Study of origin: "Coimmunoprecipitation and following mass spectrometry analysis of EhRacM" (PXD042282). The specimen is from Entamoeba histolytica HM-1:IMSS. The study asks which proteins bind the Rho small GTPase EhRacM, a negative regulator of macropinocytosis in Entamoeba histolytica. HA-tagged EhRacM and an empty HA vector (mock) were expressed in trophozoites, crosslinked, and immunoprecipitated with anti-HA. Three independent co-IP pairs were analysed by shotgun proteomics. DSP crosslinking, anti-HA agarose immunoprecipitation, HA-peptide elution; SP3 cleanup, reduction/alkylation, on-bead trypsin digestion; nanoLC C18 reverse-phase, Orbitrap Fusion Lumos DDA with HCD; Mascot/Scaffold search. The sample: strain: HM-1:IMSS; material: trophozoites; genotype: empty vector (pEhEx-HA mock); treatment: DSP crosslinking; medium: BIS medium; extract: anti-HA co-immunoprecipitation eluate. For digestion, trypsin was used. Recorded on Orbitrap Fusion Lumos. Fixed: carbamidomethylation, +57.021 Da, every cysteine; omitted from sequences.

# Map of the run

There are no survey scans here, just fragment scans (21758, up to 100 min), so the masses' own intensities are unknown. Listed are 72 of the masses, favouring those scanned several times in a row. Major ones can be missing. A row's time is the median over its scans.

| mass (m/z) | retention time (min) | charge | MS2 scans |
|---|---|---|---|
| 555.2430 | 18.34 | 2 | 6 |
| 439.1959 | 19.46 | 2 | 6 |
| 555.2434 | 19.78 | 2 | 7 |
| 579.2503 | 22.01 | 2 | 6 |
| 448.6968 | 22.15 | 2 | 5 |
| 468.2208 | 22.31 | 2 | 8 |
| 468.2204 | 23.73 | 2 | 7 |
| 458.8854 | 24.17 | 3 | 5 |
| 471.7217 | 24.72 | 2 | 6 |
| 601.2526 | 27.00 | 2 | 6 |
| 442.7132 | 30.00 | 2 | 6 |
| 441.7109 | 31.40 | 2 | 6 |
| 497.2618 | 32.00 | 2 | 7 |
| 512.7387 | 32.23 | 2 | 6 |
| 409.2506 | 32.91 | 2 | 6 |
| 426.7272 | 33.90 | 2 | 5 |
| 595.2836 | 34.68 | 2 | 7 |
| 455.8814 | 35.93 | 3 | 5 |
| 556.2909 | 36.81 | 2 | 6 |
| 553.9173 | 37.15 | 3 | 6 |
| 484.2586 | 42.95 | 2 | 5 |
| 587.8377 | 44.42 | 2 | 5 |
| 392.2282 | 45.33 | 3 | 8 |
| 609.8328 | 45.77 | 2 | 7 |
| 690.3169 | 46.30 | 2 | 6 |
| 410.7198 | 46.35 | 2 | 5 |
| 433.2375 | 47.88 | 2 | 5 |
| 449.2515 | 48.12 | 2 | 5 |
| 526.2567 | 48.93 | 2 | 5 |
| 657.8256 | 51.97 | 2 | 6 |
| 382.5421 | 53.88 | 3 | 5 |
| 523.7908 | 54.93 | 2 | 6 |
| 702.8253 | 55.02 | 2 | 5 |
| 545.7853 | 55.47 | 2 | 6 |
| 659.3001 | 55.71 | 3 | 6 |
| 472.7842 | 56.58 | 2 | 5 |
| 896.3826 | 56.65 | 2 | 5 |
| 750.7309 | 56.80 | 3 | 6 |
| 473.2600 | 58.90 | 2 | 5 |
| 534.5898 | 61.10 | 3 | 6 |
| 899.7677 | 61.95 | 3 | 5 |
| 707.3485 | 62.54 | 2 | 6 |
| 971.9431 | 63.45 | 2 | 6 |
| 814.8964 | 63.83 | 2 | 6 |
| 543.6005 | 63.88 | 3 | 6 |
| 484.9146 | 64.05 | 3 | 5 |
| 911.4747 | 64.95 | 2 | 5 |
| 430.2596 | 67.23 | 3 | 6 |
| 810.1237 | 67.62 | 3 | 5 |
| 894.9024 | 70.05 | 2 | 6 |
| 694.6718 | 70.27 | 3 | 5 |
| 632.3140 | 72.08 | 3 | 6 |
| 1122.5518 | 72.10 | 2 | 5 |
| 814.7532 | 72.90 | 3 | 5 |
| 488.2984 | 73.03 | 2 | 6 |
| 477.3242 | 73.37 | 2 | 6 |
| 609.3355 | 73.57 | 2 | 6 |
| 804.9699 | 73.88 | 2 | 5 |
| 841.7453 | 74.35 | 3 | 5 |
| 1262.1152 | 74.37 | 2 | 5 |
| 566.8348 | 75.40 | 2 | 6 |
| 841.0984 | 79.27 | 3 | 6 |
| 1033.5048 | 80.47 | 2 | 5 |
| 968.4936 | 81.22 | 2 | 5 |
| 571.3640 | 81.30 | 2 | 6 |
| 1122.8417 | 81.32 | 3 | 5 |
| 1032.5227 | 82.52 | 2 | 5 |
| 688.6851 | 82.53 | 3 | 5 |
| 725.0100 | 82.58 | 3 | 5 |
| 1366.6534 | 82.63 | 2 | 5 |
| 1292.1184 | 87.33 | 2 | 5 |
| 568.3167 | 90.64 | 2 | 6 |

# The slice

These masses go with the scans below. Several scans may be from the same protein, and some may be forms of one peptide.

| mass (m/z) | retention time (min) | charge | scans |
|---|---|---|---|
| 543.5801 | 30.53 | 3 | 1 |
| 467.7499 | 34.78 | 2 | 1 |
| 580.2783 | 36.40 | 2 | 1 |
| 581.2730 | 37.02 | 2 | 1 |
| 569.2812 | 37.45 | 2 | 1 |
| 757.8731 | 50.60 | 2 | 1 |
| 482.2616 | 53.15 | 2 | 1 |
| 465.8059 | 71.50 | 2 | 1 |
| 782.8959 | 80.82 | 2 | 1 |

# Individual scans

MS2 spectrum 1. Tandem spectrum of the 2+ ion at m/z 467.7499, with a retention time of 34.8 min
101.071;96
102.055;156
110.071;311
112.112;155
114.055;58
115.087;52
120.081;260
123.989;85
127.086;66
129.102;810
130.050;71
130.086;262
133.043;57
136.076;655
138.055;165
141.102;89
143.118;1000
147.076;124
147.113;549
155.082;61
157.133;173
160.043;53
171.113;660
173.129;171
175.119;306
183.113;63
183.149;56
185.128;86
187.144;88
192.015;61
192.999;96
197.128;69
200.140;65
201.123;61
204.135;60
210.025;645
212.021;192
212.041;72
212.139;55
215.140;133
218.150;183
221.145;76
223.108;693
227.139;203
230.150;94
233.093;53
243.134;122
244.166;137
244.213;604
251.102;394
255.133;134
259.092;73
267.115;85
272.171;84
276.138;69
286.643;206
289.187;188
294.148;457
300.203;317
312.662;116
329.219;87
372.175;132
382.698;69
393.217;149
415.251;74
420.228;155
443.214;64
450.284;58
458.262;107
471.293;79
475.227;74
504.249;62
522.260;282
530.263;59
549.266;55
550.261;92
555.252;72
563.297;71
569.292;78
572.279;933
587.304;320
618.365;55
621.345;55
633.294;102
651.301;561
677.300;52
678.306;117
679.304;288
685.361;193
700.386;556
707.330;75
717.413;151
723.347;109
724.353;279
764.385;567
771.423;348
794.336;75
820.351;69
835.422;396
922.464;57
Fragment ions: 102.055 -> immonium E | 129.102 -> y1-H2O+ | 130.086 -> y1-NH3+ | 143.118 -> a2+ | 147.113 -> y1+ | 171.113 -> b2+ | 230.150 -> y2-CH4SO+ | 276.138 -> y2-H2O+ | 294.148 -> y2+ | 329.219 -> y3-CH4SO+ | 372.175 -> int(IEE) | 382.698 -> y6++ | 393.217 -> y3+ | 443.214 -> int(AIEE) | 458.262 -> y4-CH4SO+ | 504.249 -> y4-H2O+ | 522.260 -> y4+ | 587.304 -> y5-CH4SO+ | 633.294 -> y5-H2O+ | 651.301 -> y5+ | 700.386 -> y6-CH4SO+ | 764.385 -> y6+ | 771.423 -> y7-CH4SO+ | 835.422 -> y7+
Match: VAIEEVM(+15.99)K, probability 0.99
Protein: Dedicator of cytokinesis protein (EHI_151250, C4LSG8)

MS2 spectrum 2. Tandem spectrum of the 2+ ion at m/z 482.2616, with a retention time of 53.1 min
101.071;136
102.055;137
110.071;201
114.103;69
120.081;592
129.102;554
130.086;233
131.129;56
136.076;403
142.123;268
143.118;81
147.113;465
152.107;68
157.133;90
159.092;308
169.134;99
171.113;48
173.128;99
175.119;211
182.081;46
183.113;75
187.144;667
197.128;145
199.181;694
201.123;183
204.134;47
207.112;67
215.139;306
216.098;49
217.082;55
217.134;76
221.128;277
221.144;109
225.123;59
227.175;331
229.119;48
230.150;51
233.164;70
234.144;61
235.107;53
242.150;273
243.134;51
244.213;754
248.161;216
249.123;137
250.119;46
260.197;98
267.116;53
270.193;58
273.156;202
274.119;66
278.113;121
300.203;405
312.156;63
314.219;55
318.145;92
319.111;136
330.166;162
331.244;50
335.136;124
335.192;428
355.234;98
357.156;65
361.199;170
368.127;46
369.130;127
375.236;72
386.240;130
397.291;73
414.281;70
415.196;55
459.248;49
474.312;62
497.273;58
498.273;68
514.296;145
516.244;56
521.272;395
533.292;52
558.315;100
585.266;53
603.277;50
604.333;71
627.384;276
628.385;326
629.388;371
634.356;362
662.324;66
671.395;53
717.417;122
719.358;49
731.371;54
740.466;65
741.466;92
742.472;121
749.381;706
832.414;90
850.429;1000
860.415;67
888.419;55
Fragment ions: 129.102 -> y1-H2O+ | 130.086 -> y1-NH3+ | 147.113 -> y1+ | 159.092 -> immonium W | 187.144 -> a2+ | 197.128 -> b2-H2O+ | 215.139 -> b2+ | 230.150 -> y2-H2O+ | 248.161 -> y2+ | 312.156 -> b3-H2O+ | 330.166 -> b3+ | 335.192 -> y3+ | 415.196 -> int(DIW) | 516.244 -> int(TDIW) | 521.272 -> y4+ | 634.356 -> y5+ | 731.371 -> y6-H2O+ | 749.381 -> y6+ | 832.414 -> y7-H2O+ | 850.429 -> y7+
Match: ITDIWSTK, probability 0.99
Protein: Dedicator of cytokinesis protein (EHI_151250, C4LSG8)

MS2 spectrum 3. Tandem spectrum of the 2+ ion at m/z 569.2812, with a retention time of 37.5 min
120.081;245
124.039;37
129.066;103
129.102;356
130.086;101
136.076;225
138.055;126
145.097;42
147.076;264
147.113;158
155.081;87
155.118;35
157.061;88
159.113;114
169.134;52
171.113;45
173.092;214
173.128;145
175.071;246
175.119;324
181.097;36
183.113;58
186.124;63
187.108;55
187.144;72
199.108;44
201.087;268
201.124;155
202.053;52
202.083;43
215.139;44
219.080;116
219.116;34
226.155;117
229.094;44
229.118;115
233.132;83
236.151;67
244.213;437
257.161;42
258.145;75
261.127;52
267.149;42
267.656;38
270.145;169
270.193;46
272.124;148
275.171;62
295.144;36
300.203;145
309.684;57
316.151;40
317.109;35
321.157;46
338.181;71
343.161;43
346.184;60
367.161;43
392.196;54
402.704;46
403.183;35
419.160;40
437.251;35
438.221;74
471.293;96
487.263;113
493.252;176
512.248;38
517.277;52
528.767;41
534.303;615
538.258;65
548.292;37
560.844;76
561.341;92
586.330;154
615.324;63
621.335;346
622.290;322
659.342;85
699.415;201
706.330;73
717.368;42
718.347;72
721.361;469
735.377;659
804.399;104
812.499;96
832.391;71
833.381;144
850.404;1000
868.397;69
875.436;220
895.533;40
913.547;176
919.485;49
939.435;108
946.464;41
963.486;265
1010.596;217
Fragment ions: 136.076 -> immonium Y | 147.076 -> a2+ | 157.061 -> b2-H2O+ | 175.071 -> b2+ | 175.119 -> y1+ | 270.145 -> b3-H2O+ | 316.151 -> int(SLD) | 317.109 -> int(DNS) | 321.157 -> y2-NH3+ | 338.181 -> y2+ | 343.161 -> int(LDN) | 403.183 -> b4+ | 437.251 -> y3+ | 517.277 -> y4-NH3+ | 534.303 -> y4+ | 621.335 -> y5+ | 717.368 -> y6-H2O+ | 718.347 -> y6-NH3+ | 735.377 -> y6+ | 832.391 -> y7-H2O+ | 833.381 -> y7-NH3+ | 850.404 -> y7+ | 946.464 -> y8-NH3+ | 963.486 -> y8+
Match: SSLDNSPVYR, probability 0.99
Protein: Dedicator of cytokinesis protein (EHI_151250, C4LSG8)
Likely co-fragmented peptide: AEAM(+15.99)VEFNGR, 2+, precursor 570.26. Ions: 201.087 -> b2+ | 272.124 -> b3+ | 346.184 -> y3+ | 419.160 -> b4+ | 493.252 -> y4+ | 622.290 -> y5+ | 721.361 -> y6+ | 868.397 -> y7+ | 939.435 -> y8+

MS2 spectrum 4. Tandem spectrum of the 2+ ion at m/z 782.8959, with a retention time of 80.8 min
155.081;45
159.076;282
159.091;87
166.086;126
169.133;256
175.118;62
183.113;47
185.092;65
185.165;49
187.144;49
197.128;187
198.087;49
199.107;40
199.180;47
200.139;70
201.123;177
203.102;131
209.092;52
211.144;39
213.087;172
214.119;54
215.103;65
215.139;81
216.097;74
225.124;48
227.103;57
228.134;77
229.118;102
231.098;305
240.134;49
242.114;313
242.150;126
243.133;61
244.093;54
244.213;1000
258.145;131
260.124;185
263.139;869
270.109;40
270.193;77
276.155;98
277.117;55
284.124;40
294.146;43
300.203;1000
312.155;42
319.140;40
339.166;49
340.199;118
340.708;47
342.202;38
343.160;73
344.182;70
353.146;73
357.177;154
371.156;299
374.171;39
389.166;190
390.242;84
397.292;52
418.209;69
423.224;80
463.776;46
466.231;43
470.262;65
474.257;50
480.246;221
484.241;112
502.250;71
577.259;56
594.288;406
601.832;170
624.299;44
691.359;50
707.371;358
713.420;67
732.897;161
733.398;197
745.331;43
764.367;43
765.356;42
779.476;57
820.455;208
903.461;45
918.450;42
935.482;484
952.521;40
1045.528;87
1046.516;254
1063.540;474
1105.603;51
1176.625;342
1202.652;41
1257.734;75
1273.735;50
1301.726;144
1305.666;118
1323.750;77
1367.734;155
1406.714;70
Fragment ions: 159.076 -> b2+ | 242.114 -> b3-H2O+ | 258.145 -> y2-H2O+ | 260.124 -> b3+ | 276.155 -> y2+ | 319.140 -> int(NGF) | 342.202 -> int(DII) | 344.182 -> int(TEL) | 357.177 -> int(LQD) | 371.156 -> b4-H2O+ | 389.166 -> b4+ | 423.224 -> y3+ | 470.262 -> int(LQDI) | 474.257 -> a5+ | 480.246 -> y4+ | 484.241 -> b5-H2O+ | 502.250 -> b5+ | 577.259 -> y5-NH3+ | 594.288 -> y5+ | 707.371 -> y6+ | 745.331 -> b7+ | 820.455 -> y7+ | 918.450 -> y8-NH3+ | 935.482 -> y8+ | 1045.528 -> y9-H2O+ | 1046.516 -> y9-NH3+ | 1063.540 -> y9+ | 1176.625 -> y10+ | 1305.666 -> y11+ | 1406.714 -> y12+
Match: SATELQDIINGFEK, probability 0.99
Protein: Dedicator of cytokinesis protein (EHI_151250, C4LSG8)

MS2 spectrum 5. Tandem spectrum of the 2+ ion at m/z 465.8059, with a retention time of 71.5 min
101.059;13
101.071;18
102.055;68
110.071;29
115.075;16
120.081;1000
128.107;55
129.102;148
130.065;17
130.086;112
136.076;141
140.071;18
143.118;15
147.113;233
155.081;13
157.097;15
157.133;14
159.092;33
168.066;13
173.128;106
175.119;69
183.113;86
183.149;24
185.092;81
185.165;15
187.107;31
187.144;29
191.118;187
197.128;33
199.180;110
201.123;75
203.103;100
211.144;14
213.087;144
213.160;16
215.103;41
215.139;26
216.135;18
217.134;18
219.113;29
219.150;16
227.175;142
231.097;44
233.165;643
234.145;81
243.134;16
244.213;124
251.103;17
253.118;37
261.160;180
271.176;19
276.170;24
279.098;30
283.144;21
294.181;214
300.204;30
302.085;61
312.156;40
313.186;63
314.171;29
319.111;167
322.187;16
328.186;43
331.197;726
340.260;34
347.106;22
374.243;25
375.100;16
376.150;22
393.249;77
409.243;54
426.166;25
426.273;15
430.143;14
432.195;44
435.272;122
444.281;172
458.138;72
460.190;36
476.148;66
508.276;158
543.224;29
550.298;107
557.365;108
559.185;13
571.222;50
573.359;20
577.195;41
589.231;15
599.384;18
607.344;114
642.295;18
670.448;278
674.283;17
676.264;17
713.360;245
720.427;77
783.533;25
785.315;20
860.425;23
Fragment ions: 120.081 -> immonium F | 129.102 -> y1-H2O+ | 130.086 -> y1-NH3+ | 147.113 -> y1+ | 157.097 -> int(PS-CO) | 183.149 -> int(LP-CO) | 185.092 -> int(PS) | 199.180 -> int(II-CO) | 211.144 -> int(LP) | 216.135 -> y2-H2O+ | 227.175 -> int(II) | 233.165 -> a2+ | 234.145 -> y2+ | 261.160 -> b2+ | 313.186 -> y3-H2O+ | 314.171 -> y3-NH3+ | 331.197 -> y3+ | 340.260 -> int(IIL) | 374.243 -> b3+ | 426.273 -> y4-H2O+ | 444.281 -> y4+ | 557.365 -> y5+ | 670.448 -> y6+ | 783.533 -> y7+
Match: FIILLPSK, probability 0.99
Protein: Dedicator of cytokinesis protein (EHI_151250, C4LSG8)

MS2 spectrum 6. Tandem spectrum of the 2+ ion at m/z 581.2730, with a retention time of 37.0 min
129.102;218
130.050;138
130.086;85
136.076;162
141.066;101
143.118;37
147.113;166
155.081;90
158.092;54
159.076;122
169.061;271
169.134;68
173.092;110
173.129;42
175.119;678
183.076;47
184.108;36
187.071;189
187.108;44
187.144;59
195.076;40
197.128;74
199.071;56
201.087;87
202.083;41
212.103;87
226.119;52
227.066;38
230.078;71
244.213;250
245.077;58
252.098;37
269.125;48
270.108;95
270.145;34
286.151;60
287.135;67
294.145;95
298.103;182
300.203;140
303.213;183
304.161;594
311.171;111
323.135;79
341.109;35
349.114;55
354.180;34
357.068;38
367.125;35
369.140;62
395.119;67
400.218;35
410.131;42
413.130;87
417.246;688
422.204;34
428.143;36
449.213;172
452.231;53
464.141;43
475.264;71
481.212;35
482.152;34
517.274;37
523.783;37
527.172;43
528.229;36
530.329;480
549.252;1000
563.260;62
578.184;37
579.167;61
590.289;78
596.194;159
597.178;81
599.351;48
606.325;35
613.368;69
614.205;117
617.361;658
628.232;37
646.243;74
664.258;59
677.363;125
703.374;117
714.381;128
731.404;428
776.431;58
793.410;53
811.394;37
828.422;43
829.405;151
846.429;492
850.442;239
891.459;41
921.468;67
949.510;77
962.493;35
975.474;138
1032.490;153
Fragment ions: 158.092 -> y1-NH3+ | 159.076 -> a2+ | 169.061 -> b2-H2O+ | 175.119 -> y1+ | 187.071 -> b2+ | 202.083 -> int(NS) | 227.066 -> int(ED-H2O) | 230.078 -> int(DN) | 245.077 -> int(ED) | 286.151 -> y2-H2O+ | 287.135 -> y2-NH3+ | 298.103 -> b3-H2O+ | 304.161 -> y2+ | 400.218 -> y3-NH3+ | 413.130 -> b4-H2O+ | 417.246 -> y3+ | 527.172 -> b5-H2O+ | 530.329 -> y4+ | 599.351 -> y5-H2O+ | 614.205 -> b6-H2O+ | 617.361 -> y5+ | 714.381 -> y6-NH3+ | 731.404 -> y6+ | 828.422 -> y7-H2O+ | 829.405 -> y7-NH3+ | 846.429 -> y7+ | 975.474 -> y8+ | 1032.490 -> y9+
Match: EGEDNSLIER, probability 0.99
Protein: Dedicator of cytokinesis protein (EHI_151250, C4LSG8)
Likely co-fragmented peptide: EAADVAM(+15.99)QAIK, 2+, precursor 581.79. Ions: 147.113 -> y1+ | 201.087 -> b2+ | 606.325 -> y5+ | 677.363 -> y6+ | 776.431 -> y7+ | 891.459 -> y8+ | 962.493 -> y9+

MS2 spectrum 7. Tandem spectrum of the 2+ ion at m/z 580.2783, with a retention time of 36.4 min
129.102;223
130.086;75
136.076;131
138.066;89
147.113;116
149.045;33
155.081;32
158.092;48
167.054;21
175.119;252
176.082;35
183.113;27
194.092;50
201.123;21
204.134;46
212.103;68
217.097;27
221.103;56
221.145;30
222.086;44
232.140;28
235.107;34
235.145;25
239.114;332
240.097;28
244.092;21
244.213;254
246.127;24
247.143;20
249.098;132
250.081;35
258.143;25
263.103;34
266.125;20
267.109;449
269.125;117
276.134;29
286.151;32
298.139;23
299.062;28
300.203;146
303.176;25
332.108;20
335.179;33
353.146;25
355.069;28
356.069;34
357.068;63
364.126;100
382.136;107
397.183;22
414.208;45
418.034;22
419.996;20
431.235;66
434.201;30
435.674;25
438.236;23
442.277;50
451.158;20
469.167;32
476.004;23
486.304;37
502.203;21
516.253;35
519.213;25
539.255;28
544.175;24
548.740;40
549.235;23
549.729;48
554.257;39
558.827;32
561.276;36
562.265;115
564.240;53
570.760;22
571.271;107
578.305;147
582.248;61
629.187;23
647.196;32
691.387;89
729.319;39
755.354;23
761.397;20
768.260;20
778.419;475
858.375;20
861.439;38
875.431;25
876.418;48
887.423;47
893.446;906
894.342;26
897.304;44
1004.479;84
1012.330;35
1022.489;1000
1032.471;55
Fragment ions: 158.092 -> y1-NH3+ | 175.119 -> y1+ | 183.113 -> int(SL-H2O) | 201.123 -> int(SL) | 239.114 -> a2+ | 249.098 -> b2-H2O+ | 267.109 -> b2+ | 276.134 -> int(FQ) | 286.151 -> y2-NH3+ | 303.176 -> y2+ | 332.108 -> int(EDS) | 364.126 -> b3-H2O+ | 382.136 -> b3+ | 414.208 -> y3-NH3+ | 431.235 -> y3+ | 451.158 -> b4-H2O+ | 469.167 -> b4+ | 554.257 -> a5+ | 561.276 -> y4-NH3+ | 564.240 -> b5-H2O+ | 571.271 -> p-H2O++ | 578.305 -> y4+ | 582.248 -> b5+ | 691.387 -> y5+ | 729.319 -> b6+ | 761.397 -> y6-NH3+ | 778.419 -> y6+ | 875.431 -> y7-H2O+ | 876.418 -> y7-NH3+ | 893.446 -> y7+ | 1004.479 -> y8-H2O+ | 1022.489 -> y8+
Match: HEDSLFQQR, probability 0.99
Protein: Dedicator of cytokinesis protein (EHI_151250, C4LSG8)

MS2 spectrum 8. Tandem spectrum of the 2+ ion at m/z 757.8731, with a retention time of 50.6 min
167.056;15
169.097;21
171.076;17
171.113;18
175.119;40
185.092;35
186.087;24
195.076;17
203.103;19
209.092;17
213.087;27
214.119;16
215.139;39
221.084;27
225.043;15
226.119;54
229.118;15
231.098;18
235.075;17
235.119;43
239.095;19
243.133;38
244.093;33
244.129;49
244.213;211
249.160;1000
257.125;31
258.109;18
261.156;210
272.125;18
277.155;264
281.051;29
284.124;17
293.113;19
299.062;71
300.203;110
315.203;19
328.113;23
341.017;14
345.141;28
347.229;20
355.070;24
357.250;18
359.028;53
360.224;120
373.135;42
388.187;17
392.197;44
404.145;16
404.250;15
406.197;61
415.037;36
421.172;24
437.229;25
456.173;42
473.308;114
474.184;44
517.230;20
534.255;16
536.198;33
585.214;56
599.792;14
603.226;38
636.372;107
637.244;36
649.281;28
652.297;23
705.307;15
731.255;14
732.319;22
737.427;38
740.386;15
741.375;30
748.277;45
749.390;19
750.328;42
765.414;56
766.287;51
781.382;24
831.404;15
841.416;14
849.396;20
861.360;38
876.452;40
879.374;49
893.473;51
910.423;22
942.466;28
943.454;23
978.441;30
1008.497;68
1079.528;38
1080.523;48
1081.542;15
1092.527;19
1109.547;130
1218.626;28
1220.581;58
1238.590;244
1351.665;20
Fragment ions: 203.103 -> int(ET-CO) | 213.087 -> int(ET-H2O) | 214.119 -> int(VN) | 215.139 -> int(IE-CO) | 231.098 -> int(ET) | 243.133 -> int(IE) | 244.093 -> int(DQ) | 244.129 -> y2-NH3+ | 249.160 -> a2+ | 258.109 -> int(QE) | 261.156 -> y2+ | 277.155 -> b2+ | 293.113 -> int(EY) | 345.141 -> int(TDQ) | 360.224 -> y3+ | 373.135 -> int(DQE) | 388.187 -> b3-H2O+ | 406.197 -> b3+ | 421.172 -> int(QEY) | 473.308 -> y4+ | 474.184 -> int(ETDQ) | 534.255 -> int(QEYL) | 536.198 -> int(DQEY) | 636.372 -> y5+ | 732.319 -> b6-H2O+ | 750.328 -> b6+ | 765.414 -> y6+ | 861.360 -> b7-H2O+ | 876.452 -> y7-NH3+ | 879.374 -> b7+ | 893.473 -> y7+ | 1008.497 -> y8+ | 1092.527 -> y9-NH3+ | 1109.547 -> y9+ | 1220.581 -> y10-H2O+ | 1238.590 -> y10+ | 1351.665 -> y11+
Match: YIETDQEYLVNK, probability 0.99
Protein: Dedicator of cytokinesis protein (EHI_151250, C4LSG8)

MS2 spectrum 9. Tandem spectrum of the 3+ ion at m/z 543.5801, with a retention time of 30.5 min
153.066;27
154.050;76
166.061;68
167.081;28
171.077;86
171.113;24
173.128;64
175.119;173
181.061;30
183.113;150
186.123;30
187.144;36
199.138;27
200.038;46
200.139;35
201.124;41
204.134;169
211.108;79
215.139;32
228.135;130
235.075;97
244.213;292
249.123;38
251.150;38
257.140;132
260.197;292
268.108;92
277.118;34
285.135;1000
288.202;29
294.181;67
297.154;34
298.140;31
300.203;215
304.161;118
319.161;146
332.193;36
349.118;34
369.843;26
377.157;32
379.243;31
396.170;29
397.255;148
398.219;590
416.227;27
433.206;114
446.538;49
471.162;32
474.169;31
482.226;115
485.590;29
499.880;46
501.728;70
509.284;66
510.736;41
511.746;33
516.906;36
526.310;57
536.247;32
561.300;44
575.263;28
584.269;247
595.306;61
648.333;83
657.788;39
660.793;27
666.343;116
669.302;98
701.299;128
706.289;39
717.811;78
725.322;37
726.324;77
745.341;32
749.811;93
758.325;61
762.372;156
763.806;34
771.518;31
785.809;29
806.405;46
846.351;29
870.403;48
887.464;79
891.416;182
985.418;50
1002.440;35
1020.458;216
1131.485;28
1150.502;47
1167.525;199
Fragment ions: 175.119 -> y1+ | 200.139 -> a2+ | 211.108 -> b2-NH3+ | 228.135 -> b2+ | 297.154 -> b3-H2O+ | 298.140 -> b3-NH3+ | 304.161 -> y2+ | 349.118 -> int(NSM(+15.99)) | 433.206 -> y3+ | 501.728 -> y8-H2O++ | 510.736 -> y8++ | 561.300 -> y4+ | 575.263 -> y9-H2O++ | 584.269 -> y9++ | 648.333 -> y5+ | 657.788 -> y10++ | 669.302 -> y11-CH4SO++ | 701.299 -> y11++ | 726.324 -> y12-CH4SO++ | 745.341 -> y6-NH3+ | 749.811 -> y12-NH3++ | 758.325 -> y12++ | 762.372 -> y6+ | 891.416 -> y7+ | 1002.440 -> y8-H2O+ | 1020.458 -> y8+ | 1150.502 -> y9-NH3+ | 1167.525 -> y9+
Match: LNSM(+15.99)FEENSKEER, probability 0.99
Protein: Dedicator of cytokinesis protein (EHI_151250, C4LSG8)

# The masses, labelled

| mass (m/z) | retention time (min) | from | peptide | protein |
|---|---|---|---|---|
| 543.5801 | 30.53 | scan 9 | LNSM(+15.99)FEENSKEER | Dedicator of cytokinesis protein (C4LSG8) |
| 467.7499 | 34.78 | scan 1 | VAIEEVM(+15.99)K | Dedicator of cytokinesis protein (C4LSG8) |
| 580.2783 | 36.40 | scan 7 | HEDSLFQQR | Dedicator of cytokinesis protein (C4LSG8) |
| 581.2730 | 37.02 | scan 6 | EGEDNSLIER | Dedicator of cytokinesis protein (C4LSG8) |
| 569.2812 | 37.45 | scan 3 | SSLDNSPVYR | Dedicator of cytokinesis protein (C4LSG8) |
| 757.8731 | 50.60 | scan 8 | YIETDQEYLVNK | Dedicator of cytokinesis protein (C4LSG8) |
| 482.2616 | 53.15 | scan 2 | ITDIWSTK | Dedicator of cytokinesis protein (C4LSG8) |
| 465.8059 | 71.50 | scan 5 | FIILLPSK | Dedicator of cytokinesis protein (C4LSG8) |
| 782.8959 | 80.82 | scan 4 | SATELQDIINGFEK | Dedicator of cytokinesis protein (C4LSG8) |

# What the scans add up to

- Scans 1, 2, 3, 4, 5, 6, 7, 8 and 9: 9 peptides of Dedicator of cytokinesis protein (EHI_151250, C4LSG8). These scans cover residues 117-147, 205-212, 1196-1203, 1304-1316, 1511-1520, 1834-1847 and 2033-2040 of its 2537 residues.